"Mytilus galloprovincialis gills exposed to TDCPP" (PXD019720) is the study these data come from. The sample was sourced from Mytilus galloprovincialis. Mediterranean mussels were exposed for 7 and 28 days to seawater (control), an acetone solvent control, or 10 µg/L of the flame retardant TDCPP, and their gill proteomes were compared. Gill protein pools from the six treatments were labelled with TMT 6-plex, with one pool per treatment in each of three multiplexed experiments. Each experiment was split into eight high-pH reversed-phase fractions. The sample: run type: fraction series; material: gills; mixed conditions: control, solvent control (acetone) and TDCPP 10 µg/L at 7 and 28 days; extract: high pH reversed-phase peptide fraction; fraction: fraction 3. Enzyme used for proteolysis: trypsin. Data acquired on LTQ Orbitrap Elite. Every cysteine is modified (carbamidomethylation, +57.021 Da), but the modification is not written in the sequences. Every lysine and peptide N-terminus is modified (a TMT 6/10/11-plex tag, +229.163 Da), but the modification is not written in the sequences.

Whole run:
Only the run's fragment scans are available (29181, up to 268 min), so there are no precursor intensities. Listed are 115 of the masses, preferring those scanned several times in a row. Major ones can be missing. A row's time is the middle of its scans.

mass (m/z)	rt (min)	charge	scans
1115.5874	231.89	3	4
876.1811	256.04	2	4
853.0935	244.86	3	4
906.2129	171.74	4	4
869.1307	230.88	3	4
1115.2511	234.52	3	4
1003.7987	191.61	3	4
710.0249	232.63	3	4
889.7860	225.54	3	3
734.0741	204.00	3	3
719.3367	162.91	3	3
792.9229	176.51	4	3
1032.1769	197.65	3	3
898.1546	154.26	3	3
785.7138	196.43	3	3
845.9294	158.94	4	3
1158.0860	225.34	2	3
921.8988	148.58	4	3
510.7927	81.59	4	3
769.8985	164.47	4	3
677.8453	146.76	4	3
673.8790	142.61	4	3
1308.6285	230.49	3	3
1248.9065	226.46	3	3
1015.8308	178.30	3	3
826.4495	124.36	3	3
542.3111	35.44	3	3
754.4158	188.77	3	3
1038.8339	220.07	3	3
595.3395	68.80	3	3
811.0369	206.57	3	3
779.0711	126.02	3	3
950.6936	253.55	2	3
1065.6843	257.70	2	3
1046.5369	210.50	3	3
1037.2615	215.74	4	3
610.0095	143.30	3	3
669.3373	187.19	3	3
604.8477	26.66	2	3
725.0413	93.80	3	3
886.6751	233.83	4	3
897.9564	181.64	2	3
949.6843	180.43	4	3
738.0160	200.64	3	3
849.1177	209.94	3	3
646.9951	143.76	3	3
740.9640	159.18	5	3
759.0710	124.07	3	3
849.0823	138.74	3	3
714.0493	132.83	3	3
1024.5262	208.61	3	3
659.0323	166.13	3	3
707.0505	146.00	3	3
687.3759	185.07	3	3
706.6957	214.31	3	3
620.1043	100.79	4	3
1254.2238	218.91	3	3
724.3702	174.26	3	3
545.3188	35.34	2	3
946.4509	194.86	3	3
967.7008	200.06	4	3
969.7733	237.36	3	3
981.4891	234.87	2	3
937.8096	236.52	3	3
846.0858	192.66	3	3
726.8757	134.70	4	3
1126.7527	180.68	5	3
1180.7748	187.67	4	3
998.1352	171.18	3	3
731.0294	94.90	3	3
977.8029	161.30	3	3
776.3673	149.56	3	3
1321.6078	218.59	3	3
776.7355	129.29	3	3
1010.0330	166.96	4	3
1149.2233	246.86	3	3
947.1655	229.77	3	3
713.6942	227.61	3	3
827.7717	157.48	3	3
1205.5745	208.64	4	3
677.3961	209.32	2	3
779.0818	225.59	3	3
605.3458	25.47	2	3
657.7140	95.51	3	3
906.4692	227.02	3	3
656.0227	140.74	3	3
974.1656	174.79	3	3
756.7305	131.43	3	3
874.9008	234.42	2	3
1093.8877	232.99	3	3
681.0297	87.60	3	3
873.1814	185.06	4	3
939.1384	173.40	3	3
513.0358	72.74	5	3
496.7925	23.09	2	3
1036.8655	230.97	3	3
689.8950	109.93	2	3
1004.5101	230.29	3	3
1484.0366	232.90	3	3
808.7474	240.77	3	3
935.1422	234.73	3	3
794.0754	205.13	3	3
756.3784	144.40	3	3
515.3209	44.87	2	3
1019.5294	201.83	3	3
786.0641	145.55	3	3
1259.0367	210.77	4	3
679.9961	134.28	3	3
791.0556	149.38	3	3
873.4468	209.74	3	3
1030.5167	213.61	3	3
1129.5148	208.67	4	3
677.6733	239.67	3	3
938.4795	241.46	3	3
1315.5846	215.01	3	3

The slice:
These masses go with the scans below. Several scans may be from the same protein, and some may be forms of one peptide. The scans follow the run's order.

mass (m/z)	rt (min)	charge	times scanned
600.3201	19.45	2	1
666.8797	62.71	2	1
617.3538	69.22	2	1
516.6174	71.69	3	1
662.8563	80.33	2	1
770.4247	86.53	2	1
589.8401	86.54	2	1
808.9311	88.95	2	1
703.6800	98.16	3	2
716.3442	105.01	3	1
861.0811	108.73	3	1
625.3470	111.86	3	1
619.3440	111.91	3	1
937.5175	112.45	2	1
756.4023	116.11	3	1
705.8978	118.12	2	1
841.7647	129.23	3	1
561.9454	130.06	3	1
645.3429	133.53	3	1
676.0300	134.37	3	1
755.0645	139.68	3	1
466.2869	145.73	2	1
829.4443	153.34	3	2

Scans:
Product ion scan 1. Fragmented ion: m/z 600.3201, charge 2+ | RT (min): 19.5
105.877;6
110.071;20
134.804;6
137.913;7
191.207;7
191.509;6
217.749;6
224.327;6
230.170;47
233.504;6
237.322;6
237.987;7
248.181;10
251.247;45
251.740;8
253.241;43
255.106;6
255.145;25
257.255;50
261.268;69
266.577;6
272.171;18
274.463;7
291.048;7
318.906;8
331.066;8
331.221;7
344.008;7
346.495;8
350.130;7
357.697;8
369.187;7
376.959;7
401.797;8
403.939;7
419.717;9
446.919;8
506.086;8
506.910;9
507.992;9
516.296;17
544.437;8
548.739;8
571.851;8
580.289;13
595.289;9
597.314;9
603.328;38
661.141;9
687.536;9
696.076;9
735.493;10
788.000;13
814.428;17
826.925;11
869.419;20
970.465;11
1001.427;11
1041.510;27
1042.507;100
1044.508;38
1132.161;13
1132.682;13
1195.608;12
Assigned peaks:
ion	m/z
y2 +PR	272.171
y5 +PNN	597.314
y8 +GQS	869.419
b1 +T	331.221
b3 +GQ	516.296
b4 +S	603.328
b6 +PN	814.428
y2-NH3	255.145
y3-NH3	369.187
y5-NH3	580.289
cleaved tag	230.170
Proposed sequence: TGQSPNNPR
P(correct): 0.99

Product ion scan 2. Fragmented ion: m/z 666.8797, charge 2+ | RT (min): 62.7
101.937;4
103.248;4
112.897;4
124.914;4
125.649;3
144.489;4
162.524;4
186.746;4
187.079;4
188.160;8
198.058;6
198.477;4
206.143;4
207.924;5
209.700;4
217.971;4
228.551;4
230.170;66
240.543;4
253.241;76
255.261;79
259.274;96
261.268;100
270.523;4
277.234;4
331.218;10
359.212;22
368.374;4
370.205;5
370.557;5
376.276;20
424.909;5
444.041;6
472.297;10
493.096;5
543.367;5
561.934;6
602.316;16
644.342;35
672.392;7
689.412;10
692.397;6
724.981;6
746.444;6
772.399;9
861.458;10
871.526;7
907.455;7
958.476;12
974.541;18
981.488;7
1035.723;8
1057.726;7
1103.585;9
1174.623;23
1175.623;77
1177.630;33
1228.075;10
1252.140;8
Assigned peaks:
ion	m/z
y1 +K	376.276
y4 +QAN	689.412
y6 +GD	861.458
y7 +L	974.541
b1 +E	359.212
b2 +L	472.297
b4 +GD	644.342
b5 +Q	772.399
y4-NH3	672.392
a1	331.218
cleaved tag	230.170
Proposed sequence: ELGDQANK
P(correct): 0.95

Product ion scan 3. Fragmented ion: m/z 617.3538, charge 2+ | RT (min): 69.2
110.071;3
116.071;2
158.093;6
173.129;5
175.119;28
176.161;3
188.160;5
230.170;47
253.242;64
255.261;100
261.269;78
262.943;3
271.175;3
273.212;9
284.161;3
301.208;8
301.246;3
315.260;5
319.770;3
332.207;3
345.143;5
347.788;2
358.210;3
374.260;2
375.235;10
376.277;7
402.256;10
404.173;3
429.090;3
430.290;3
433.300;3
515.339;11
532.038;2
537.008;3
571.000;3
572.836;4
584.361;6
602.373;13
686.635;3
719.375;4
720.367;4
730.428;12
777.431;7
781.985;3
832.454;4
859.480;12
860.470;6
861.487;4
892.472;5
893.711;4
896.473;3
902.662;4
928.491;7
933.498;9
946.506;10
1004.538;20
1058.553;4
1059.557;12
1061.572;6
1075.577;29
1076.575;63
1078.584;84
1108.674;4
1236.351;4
Assigned peaks:
ion	m/z
y1 +R	175.119
y3 +SL	375.235
y6 +SQE	719.375
y7 +I	832.454
y8 +T	933.498
b1 +A	301.208
b2 +T	402.256
b3 +I	515.339
b4 +S	602.373
b5 +Q	730.428
b6 +E	859.480
b7 +S	946.506
y1-NH3	158.093
y2-NH3	271.175
y3-NH3	358.210
b4-H2O	584.361
b7-H2O	928.491
a1	273.212
a2	374.260
int(SQE)	345.143
cleaved tag	230.170
Proposed sequence: ATISQESLR
P(correct): 0.99

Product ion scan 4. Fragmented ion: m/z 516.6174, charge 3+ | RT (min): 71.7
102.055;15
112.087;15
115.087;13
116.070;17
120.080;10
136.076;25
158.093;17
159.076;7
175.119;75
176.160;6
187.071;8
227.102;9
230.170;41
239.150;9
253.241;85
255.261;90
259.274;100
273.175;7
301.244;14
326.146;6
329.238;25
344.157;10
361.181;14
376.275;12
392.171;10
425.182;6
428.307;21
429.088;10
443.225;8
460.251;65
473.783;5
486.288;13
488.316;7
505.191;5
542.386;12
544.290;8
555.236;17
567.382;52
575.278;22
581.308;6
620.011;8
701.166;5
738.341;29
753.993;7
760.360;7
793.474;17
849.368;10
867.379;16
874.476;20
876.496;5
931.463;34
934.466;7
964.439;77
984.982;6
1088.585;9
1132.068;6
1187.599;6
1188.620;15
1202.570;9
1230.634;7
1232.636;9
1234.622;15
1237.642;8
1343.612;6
Assigned peaks:
ion	m/z
y1 +R	175.119
y3 +GE	361.181
y4 +V	460.251
y5 +D	575.278
y6 +Y	738.341
y7 +E	867.379
y8 +P	964.439
b1 +V	329.238
b2 +V	428.307
b7	1088.585
y1-NH3	158.093
y3-NH3	344.157
y4-NH3	443.225
y7-H2O	849.368
y10-NH3	1202.570
b3-NH3	567.382
b5-NH3	793.474
a1	301.244
int(GE-CO)	159.076
int(GE)	187.071
int(PE)	227.102
int(PEYD)	505.191
immonium E	102.055
immonium R-NH3	112.087
immonium Y	136.076
cleaved tag	230.170
Proposed sequence: VVRPEYDVGER
P(correct): 0.99

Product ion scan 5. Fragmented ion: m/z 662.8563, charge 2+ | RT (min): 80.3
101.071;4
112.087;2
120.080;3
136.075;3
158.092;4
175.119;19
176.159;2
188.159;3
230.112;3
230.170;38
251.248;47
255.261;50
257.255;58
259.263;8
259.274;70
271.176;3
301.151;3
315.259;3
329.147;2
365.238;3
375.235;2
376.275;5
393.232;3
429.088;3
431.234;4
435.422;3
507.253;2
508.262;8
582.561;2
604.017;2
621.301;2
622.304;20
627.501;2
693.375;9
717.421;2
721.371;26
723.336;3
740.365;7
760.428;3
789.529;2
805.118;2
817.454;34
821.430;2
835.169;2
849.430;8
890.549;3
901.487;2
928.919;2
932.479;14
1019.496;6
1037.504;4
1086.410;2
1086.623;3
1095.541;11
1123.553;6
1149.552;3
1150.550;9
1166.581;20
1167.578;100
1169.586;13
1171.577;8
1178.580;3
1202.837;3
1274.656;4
Assigned peaks:
ion	m/z
y1 +R	175.119
y3 +SL	375.235
y7	760.428
y8 +G	817.454
y9 +D	932.479
b1 +Y	393.232
b2 +D	508.262
b4 +GG	622.304
b5 +V	721.371
b6 +Q	849.430
b8 +TS	1037.504
y1-NH3	158.092
y2-NH3	271.176
b8-H2O	1019.496
a1	365.238
a5	693.375
a6	821.430
int(DGGV)	329.147
immonium Q	101.071
immonium R-NH3	112.087
immonium Y	136.075
cleaved tag	230.170
Proposed sequence: YDGGVQTSLR
P(correct): 0.99

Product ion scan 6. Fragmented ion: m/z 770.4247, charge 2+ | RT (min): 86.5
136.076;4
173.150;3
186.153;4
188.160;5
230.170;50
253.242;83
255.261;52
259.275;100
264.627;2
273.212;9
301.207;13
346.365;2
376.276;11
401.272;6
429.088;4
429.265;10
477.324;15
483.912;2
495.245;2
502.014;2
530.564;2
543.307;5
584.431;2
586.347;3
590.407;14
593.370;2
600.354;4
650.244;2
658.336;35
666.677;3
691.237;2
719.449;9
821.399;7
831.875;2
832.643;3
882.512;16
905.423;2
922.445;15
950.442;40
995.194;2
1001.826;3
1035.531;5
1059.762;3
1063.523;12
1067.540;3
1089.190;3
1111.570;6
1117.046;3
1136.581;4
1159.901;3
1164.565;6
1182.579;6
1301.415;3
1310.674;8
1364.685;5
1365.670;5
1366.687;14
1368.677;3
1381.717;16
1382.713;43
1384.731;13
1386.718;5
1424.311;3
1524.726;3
Assigned peaks:
ion	m/z
y1 +K	376.276
y2 +T	477.324
y3 +I	590.407
y4 +E	719.449
y5 +Y	882.512
b1 +A	301.207
b2 +Q	429.265
b3 +N	543.307
b4 +D	658.336
b5 +Y	821.399
b6 +E	950.442
b7 +I	1063.523
b8 +T	1164.565
a1	273.212
a2	401.272
a6	922.445
a7	1035.531
a8	1136.581
immonium Y	136.076
cleaved tag	230.170
Proposed sequence: AQNDYEITK
P(correct): 0.99

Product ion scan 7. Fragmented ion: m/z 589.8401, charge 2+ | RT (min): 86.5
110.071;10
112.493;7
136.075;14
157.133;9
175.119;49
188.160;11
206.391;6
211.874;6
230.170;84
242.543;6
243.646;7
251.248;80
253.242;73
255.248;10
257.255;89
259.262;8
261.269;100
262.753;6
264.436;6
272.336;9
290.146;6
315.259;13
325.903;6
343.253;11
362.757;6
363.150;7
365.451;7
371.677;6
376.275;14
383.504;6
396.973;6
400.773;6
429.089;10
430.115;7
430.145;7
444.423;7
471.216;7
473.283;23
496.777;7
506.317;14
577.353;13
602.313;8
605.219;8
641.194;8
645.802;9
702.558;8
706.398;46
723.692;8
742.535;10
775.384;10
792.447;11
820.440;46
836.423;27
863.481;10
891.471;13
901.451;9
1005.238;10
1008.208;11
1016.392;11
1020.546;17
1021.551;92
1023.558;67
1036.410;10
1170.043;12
Assigned peaks:
ion	m/z
y1 +R	175.119
y4 +NAI	473.283
y7 +YAE	836.423
b1 +I	343.253
b2 +Y	506.317
b3 +A	577.353
b4 +E	706.398
b5 +N	820.440
b6 +A	891.471
a1	315.259
a5	792.447
a6	863.481
immonium Y	136.075
cleaved tag	230.170
Proposed sequence: IYAENAIR
P(correct): 0.98

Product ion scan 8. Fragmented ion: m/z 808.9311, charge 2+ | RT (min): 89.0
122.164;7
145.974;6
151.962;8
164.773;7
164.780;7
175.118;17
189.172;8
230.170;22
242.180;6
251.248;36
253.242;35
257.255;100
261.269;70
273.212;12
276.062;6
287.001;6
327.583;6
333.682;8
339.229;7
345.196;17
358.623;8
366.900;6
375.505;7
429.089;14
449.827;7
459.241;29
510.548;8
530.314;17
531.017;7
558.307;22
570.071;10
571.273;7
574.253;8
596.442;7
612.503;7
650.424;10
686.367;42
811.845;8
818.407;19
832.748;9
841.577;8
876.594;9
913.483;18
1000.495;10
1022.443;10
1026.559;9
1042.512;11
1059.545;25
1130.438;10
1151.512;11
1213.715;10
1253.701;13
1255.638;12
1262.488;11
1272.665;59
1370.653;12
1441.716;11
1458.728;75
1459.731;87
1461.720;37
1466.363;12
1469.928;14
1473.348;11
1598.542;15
Assigned peaks:
ion	m/z
y1 +R	175.118
y7	818.407
y9 +QL	1059.545
y11 +NV	1272.665
b1 +D	345.196
b2 +N	459.241
b3 +V	558.307
b4 +Q	686.367
b6 +LN	913.483
b7 +I	1026.559
y5-NH3	574.253
y9-NH3	1042.512
y11-NH3	1255.638
a3	530.314
cleaved tag	230.170
Proposed sequence: DNVQLNINTNSR
P(correct): 0.99

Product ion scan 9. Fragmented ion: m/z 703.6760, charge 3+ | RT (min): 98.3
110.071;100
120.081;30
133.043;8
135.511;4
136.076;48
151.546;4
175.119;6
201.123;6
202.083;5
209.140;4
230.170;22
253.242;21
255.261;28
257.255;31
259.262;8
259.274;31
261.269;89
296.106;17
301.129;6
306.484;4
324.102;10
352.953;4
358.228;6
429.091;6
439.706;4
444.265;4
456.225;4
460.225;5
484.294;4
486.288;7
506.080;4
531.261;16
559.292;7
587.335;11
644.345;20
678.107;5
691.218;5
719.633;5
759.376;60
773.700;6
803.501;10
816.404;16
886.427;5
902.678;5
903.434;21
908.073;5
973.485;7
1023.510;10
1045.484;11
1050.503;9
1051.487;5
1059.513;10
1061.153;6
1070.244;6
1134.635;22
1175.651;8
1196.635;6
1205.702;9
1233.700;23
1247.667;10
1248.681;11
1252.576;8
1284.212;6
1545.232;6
Assigned peaks:
ion	m/z
y1 +R	175.119
y4 +GNN	460.225
y5 +A	531.261
y6 +I	644.345
y10	1059.513
b1 +Q	358.228
b2 +Q	486.288
b3 +T	587.335
b5 +N(deam)G	759.376
b6 +G	816.404
b7 +S	903.434
b8 +F	1050.503
int(GGS)	202.083
immonium F	120.081
cleaved tag	230.170
Proposed sequence: QQTN(deam)GGSFSNVDIAGNNR
P(correct): 0.95

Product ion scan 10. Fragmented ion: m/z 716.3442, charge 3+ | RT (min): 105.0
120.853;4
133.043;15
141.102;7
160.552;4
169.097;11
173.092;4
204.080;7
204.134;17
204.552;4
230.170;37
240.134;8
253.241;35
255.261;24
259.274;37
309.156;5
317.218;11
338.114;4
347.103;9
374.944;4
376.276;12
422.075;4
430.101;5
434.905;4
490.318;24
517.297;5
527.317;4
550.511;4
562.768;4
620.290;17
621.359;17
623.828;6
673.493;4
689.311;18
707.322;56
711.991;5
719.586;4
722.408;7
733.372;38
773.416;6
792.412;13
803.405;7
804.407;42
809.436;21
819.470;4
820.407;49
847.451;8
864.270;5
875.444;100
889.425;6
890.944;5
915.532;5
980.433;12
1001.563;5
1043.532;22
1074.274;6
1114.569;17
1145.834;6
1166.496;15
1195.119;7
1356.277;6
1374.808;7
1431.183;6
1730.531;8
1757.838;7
Assigned peaks:
ion	m/z
y1 +K	376.276
y2 +N	490.318
y3 +M	621.359
y4 +T	722.408
y5 +S	809.436
b3 +TCE	620.290
b4 +S	707.322
b5 +I	820.407
b6 +C	980.433
b8 +AD	1166.496
y5-NH3	792.412
b4-H2O	689.311
int(CAD)	347.103
immonium C(cam)	133.043
cleaved tag	230.170
Proposed sequence: TCESICADATSTMNK
P(correct): 0.99

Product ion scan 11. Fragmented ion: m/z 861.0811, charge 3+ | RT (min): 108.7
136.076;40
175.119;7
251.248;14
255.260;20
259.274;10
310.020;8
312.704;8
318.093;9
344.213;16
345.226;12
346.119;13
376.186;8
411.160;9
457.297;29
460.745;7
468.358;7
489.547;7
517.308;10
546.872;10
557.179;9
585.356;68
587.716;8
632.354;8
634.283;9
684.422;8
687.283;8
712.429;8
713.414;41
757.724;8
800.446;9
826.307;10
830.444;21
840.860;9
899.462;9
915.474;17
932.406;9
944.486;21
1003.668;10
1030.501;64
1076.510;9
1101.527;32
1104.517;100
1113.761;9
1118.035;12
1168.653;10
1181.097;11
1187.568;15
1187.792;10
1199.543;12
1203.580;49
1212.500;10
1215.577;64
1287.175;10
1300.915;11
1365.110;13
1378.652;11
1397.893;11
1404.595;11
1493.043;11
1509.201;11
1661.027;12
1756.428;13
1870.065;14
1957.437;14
Assigned peaks:
ion	m/z
y1 +R	175.119
y3 +GL	345.226
y5 +TA	517.308
y8 +AQN	830.444
y9 +N	944.486
y10 +C	1104.517
y11 +V	1203.580
b1 +N	344.213
b2 +I	457.297
b3 +Q	585.356
b4 +Q	713.414
b5 +S	800.446
b6 +D	915.474
b7 +D	1030.501
b8 +A	1101.527
b9 +N	1215.577
b10 +Y	1378.652
int(SDD)	318.093
int(CNA)	346.119
immonium Y	136.076
Proposed sequence: NIQQSDDANYVCNAQNTAGLR
P(correct): 0.99

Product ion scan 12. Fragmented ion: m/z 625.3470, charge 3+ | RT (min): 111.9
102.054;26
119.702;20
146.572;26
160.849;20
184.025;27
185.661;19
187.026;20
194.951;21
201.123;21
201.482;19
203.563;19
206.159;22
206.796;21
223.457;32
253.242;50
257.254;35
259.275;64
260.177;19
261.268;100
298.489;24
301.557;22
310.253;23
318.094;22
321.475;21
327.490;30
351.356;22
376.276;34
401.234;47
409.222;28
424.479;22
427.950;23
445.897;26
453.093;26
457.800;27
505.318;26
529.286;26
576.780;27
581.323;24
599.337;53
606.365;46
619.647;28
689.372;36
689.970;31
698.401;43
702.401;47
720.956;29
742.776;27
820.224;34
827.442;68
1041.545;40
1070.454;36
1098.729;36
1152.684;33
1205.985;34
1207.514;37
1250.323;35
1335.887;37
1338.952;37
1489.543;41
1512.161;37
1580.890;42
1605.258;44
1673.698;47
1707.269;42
Assigned peaks:
ion	m/z
y1 +K	376.276
y2 +E	505.318
y3 +T	606.365
b2 +GN	401.234
b4 +PT	599.337
b5 +V	698.401
b6 +E	827.442
b8 +VD	1041.545
y4-H2O	702.401
b4-H2O	581.323
immonium E	102.054
Proposed sequence: GNPTVEVDLNTEK
P(correct): 0.99

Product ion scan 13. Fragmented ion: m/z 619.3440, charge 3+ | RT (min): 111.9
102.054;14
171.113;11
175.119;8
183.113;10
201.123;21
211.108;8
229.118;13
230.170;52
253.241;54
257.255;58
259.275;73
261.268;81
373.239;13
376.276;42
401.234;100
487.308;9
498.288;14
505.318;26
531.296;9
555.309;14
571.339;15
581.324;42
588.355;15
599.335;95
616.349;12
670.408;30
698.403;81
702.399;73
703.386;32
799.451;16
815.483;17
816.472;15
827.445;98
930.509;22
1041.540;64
Compared with scan 12, this peptide measures about 18.01 Da lighter. The peaks in common include scan 12's b2, b4, b5, b6, b8, y1 and y2. Shifted by that mass: that scan's y3 to 588.355.
Assigned peaks:
ion	m/z
y1 +K	376.276
y2 +E	505.318
y3 +T(-h2o)	588.355
y4 +N	702.399
y5 +L	815.483
y6 +D	930.509
b2 +GN	401.234
b3 +P	498.288
b4 +T	599.335
b5 +V	698.403
b6 +E	827.445
b8 +VD	1041.540
y2-H2O	487.308
b4-H2O	581.324
a2	373.239
a4	571.339
a5	670.408
a6	799.451
int(TV-H2O)	183.113
int(TV)	201.123
int(VE-H2O)	211.108
int(VE)	229.118
immonium E	102.054
cleaved tag	230.170
Proposed sequence: GNPTVEVDLNT(-h2o)EK
P(correct): 0.90

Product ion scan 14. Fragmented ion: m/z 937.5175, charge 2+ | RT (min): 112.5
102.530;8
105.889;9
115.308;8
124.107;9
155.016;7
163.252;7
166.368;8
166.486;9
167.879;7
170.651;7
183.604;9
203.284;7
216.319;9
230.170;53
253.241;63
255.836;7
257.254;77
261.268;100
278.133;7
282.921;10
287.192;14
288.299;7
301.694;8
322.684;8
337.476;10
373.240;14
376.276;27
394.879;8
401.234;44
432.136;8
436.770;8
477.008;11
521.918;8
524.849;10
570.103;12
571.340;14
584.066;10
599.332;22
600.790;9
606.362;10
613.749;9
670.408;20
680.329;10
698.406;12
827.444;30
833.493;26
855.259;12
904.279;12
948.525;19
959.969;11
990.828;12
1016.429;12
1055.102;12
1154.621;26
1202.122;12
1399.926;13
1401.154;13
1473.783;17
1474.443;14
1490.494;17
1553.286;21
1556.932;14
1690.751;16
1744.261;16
Same neutral mass as scan 12, in a different charge state. The peaks in common include scan 12's b2, b4, b5, b6, y1 and y3.
Assigned peaks:
ion	m/z
y1 +K	376.276
y3 +TE	606.362
y5 +LN	833.493
y6 +D	948.525
y11	1473.783
b1 +G	287.192
b2 +N	401.234
b4 +PT	599.332
b5 +V	698.406
b6 +E	827.444
b9 +VDL	1154.621
a2	373.240
a4	571.340
a5	670.408
cleaved tag	230.170
Proposed sequence: GNPTVEVDLNTEK
P(correct): 0.99

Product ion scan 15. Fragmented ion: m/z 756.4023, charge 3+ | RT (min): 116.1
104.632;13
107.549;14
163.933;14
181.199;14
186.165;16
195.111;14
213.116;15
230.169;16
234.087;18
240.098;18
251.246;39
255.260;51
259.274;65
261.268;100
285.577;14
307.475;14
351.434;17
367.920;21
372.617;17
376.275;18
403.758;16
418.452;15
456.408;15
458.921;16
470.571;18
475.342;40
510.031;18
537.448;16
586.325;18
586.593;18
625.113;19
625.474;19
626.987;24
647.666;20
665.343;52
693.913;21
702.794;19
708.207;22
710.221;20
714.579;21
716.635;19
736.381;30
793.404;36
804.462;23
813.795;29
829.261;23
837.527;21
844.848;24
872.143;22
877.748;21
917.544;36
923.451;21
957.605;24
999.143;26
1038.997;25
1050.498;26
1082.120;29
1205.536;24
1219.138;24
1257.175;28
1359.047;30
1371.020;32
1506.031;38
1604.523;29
Assigned peaks:
ion	m/z
y1 +K	376.275
y2 +V	475.342
y5 +DVD	804.462
y6 +I	917.544
b4	665.343
b5 +A	736.381
b6 +G	793.404
b8 +EQ	1050.498
cleaved tag	230.169
Proposed sequence: AYNSAGEQQATIDVDVK
P(correct): 0.99

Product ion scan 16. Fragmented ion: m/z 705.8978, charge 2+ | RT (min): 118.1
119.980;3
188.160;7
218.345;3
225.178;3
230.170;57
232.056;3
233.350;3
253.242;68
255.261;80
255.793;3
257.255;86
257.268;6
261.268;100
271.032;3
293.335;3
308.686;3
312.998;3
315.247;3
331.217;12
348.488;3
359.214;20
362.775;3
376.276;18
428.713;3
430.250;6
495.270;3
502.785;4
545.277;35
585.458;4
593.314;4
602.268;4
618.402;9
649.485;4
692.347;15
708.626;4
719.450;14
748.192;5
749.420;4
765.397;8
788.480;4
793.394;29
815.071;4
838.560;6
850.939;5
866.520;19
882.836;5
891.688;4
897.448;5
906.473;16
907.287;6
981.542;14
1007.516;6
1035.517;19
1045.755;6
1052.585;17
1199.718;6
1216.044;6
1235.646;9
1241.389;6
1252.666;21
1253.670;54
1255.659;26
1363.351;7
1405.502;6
Assigned peaks:
ion	m/z
y1 +K	376.276
y3 +LE	618.402
y4 +T	719.450
y5 +F	866.520
y6 +D	981.542
y7 +A	1052.585
b1 +E	359.214
b2 +A	430.250
b3 +D	545.277
b4 +F	692.347
b5 +T	793.394
b6 +L	906.473
b7 +E	1035.517
a1	331.217
a5	765.397
cleaved tag	230.170
Proposed sequence: EADFTLEK
P(correct): 0.99

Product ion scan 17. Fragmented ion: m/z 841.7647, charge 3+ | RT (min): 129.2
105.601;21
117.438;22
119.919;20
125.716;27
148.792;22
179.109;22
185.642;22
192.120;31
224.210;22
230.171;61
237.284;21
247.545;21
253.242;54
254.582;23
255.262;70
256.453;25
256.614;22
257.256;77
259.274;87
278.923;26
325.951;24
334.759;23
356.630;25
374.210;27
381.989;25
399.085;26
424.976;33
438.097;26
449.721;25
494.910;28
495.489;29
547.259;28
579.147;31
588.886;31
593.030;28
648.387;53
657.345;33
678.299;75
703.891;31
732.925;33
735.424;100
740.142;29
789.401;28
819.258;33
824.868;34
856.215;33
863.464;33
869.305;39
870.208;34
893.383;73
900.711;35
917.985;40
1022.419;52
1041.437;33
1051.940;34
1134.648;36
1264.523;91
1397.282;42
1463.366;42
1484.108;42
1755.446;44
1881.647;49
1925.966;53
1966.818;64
Assigned peaks:
ion	m/z
y4	648.387
y5 +S	735.424
y6 +Q	863.464
b3 +SDD	547.259
b4 +M	678.299
b6 +SQ	893.383
b7 +E	1022.419
b10 +GQG	1264.523
cleaved tag	230.171
Proposed sequence: SDDMSQEGQGIIGLQSGTNK
P(correct): 0.90

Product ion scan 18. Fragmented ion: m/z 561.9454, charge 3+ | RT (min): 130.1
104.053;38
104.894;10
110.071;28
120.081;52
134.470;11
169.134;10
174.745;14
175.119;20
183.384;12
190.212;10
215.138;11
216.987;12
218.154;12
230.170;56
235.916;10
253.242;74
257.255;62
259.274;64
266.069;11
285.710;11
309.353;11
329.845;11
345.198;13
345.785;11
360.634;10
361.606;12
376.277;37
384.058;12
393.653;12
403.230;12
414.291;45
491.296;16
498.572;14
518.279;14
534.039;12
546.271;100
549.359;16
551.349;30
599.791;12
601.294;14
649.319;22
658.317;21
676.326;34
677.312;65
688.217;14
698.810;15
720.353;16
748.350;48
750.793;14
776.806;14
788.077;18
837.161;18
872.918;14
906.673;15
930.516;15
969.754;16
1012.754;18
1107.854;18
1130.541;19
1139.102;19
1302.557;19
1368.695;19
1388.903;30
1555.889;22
Assigned peaks:
ion	m/z
y1 +R	175.119
y3 +VE	403.230
y6 +GTD	676.326
b1 +D	345.198
b3 +SN	546.271
b4 +M	677.312
b5 +A	748.350
y5-H2O	601.294
y6-H2O	658.317
a3	518.279
a4	649.319
a5	720.353
immonium M	104.053
immonium F	120.081
cleaved tag	230.170
Proposed sequence: DSNMALFGTDVER
P(correct): 0.99

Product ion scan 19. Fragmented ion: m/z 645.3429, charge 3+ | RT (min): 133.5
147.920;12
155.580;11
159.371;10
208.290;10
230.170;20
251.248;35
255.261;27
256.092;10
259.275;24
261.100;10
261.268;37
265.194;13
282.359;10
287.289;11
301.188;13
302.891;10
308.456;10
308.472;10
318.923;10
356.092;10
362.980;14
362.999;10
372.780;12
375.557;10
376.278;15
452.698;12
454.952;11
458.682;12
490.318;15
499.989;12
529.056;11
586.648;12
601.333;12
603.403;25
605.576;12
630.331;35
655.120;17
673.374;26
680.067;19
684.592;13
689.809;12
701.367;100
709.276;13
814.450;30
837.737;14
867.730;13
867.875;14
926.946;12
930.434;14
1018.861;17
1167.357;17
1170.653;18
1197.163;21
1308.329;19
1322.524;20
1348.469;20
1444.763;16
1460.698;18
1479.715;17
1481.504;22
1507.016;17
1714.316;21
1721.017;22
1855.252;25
Assigned peaks:
ion	m/z
y1 +K	376.278
y2 +N	490.318
y3 +I	603.403
b4	630.331
b5 +A	701.367
b6 +L	814.450
a5	673.374
cleaved tag	230.170
Proposed sequence: AEAEALPCMEINK
P(correct): 0.99

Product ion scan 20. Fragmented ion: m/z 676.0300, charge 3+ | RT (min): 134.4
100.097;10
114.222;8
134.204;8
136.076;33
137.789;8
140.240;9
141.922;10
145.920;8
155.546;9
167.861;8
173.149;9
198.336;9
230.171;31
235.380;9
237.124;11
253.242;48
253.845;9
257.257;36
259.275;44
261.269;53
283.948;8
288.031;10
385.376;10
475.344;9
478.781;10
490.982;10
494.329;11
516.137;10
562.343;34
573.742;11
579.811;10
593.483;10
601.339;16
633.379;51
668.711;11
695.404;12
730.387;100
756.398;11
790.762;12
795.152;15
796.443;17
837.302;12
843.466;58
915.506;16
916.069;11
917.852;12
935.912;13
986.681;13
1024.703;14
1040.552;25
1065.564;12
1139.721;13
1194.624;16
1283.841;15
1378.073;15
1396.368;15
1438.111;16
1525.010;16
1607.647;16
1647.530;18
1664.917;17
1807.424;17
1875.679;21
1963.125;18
Assigned peaks:
ion	m/z
y3 +GEK	562.343
y4 +A	633.379
y5 +Y	796.443
b3 +IEE	601.339
b4 +E	730.387
b5 +L	843.466
b8-H2O	1040.552
immonium Y	136.076
cleaved tag	230.171
Proposed sequence: IEEELAGSATYAGEK
P(correct): 0.90

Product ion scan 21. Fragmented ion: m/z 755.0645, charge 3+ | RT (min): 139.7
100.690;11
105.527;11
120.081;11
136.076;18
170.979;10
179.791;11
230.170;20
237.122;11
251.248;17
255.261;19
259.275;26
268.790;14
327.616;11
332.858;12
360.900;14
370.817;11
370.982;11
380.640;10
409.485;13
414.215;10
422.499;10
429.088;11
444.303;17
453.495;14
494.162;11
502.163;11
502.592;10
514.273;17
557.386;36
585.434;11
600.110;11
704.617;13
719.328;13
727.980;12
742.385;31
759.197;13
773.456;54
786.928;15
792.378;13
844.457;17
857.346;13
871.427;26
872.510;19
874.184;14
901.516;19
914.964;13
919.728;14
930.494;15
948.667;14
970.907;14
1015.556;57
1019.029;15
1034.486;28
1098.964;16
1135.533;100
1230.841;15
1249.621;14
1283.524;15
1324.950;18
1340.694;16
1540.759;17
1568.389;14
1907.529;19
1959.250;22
Assigned peaks:
ion	m/z
y5	514.273
y7 +EV	742.385
y8 +E	871.427
y9 +Y	1034.486
y10 +T	1135.533
b2 +TL	444.303
b3 +L	557.386
b5 +TD	773.456
b6 +Q	901.516
b7 +N	1015.556
immonium Y	136.076
cleaved tag	230.170
Proposed sequence: TLLTDQNITYEEVNAGPR
P(correct): 0.99

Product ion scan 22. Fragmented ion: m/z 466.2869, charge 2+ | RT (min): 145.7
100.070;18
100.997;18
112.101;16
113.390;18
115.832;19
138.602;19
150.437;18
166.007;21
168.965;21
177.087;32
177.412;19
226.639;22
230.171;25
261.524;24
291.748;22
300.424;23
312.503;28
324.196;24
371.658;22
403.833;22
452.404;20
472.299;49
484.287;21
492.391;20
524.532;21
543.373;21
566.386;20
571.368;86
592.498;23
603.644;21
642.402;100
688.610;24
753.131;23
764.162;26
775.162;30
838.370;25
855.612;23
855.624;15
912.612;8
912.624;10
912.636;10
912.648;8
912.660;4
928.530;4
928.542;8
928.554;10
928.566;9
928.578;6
Assigned peaks:
ion	m/z
y2 +SA	177.087
b2 +IE	472.299
b3 +V	571.368
b4 +A	642.402
a3	543.373
cleaved tag	230.171
Proposed sequence: IEVALSA
P(correct): 0.80

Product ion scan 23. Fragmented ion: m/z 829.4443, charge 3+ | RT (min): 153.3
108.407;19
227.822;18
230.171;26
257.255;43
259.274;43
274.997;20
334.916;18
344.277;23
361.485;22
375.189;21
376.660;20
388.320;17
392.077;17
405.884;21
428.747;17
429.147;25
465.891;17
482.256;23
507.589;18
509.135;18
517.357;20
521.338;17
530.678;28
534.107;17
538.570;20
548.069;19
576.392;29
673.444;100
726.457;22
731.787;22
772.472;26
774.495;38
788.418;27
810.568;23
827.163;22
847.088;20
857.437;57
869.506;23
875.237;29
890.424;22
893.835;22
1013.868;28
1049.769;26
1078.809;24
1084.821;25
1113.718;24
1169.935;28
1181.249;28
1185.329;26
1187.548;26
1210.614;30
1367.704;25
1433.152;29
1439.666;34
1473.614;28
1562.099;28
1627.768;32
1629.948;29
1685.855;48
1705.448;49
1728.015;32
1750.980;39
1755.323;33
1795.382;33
Assigned peaks:
ion	m/z
y3 +SIK	576.392
y4 +P	673.444
y5 +T	774.495
b2 +DH	482.256
b5 +LFD	857.437
cleaved tag	230.171
Proposed sequence: DHLFDIEEEQNITPSIK
P(correct): 0.90

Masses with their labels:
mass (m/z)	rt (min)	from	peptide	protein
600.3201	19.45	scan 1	TGQSPNNPR	NAD(P)H oxidase (H2O2-forming) (A0A8B6EV54)
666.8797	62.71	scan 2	ELGDQANK	Dynein heavy chain, axonemal (A0A8B6G7V9)
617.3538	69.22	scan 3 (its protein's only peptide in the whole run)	ATISQESLR	Poly [ADP-ribose] polymerase (A0A8B6H758) (rests on one peptide)
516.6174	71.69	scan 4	VVRPEYDVGER	Hemicentin (A0A8B6GHQ6)
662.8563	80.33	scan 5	YDGGVQTSLR	Hemicentin (A0A8B6GHQ6)
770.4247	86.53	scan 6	AQNDYEITK	Hemicentin (A0A8B6GHQ6)
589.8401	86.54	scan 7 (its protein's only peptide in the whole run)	IYAENAIR	Charged multivesicular body protein 1 (A0A8B6G3E3) (rests on one peptide)
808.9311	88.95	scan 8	DNVQLNINTNSR	Hemicentin (A0A8B6GHQ6)
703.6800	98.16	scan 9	QQTN(deam)GGSFSNVDIAGNNR	Hemicentin (A0A8B6GHQ6)
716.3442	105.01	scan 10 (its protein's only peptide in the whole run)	TCESICADATSTMNK	Secreted protein (A0A8B6EPU2) (rests on one peptide)
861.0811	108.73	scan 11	NIQQSDDANYVCNAQNTAGLR	Hemicentin (A0A8B6GHQ6)
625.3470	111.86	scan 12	GNPTVEVDLNTEK	Enolase (A0A8B6C2P9)
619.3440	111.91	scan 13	GNPTVEVDLNT(-h2o)EK	Enolase (A0A8B6C2P9)
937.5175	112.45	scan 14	GNPTVEVDLNTEK	Enolase (A0A8B6C2P9)
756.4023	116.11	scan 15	AYNSAGEQQATIDVDVK	Hemicentin (A0A8B6GHQ6)
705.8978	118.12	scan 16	EADFTLEK	Dynein heavy chain, axonemal (A0A8B6G7V9)
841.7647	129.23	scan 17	SDDMSQEGQGIIGLQSGTNK	Uncharacterized protein (A0A8B6EAN8)
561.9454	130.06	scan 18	DSNMALFGTDVER	Actin-modulator (A0A8B6HGI4)
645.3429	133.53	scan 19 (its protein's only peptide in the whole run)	AEAEALPCMEINK	3'-phosphoadenosine 5'-phosphosulfate synthase (A0A8B6E9E5) (rests on one peptide)
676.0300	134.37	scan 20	IEEELAGSATYAGEK	Enolase (A0A8B6C2P9)
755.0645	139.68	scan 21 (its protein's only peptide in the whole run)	TLLTDQNITYEEVNAGPR	glutathione transferase (A0A8B6DSG8) (rests on one peptide)
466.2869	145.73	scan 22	IEVALSA (uncertain)	Actin-modulator (A0A8B6HGI4), if the peptide is right
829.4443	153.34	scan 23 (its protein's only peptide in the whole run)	DHLFDIEEEQNITPSIK	Uncharacterized protein (A0A8B6HCM0) (rests on one peptide)

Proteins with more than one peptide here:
- Scans 2 and 16: 2 peptides of Dynein heavy chain, axonemal (MGAL_10B088269, A0A8B6G7V9). These scans cover residues 9-16 and 1691-1698 of its 1805 residues.
- Scans 4, 5, 6, 8, 9, 11 and 15: 7 peptides of Hemicentin (MGAL_10B052986, A0A8B6GHQ6). These scans cover residues 268-279, 925-945, 1205-1222, 2128-2137, 3754-3770, 3965-3973 and 3976-3986 of its 4073 residues.
- Scans 12, 13, 14 and 20: 2 peptides of Enolase (MGAL_10B060766, A0A8B6C2P9). These scans cover residues 16-28 and 414-428 of its 433 residues.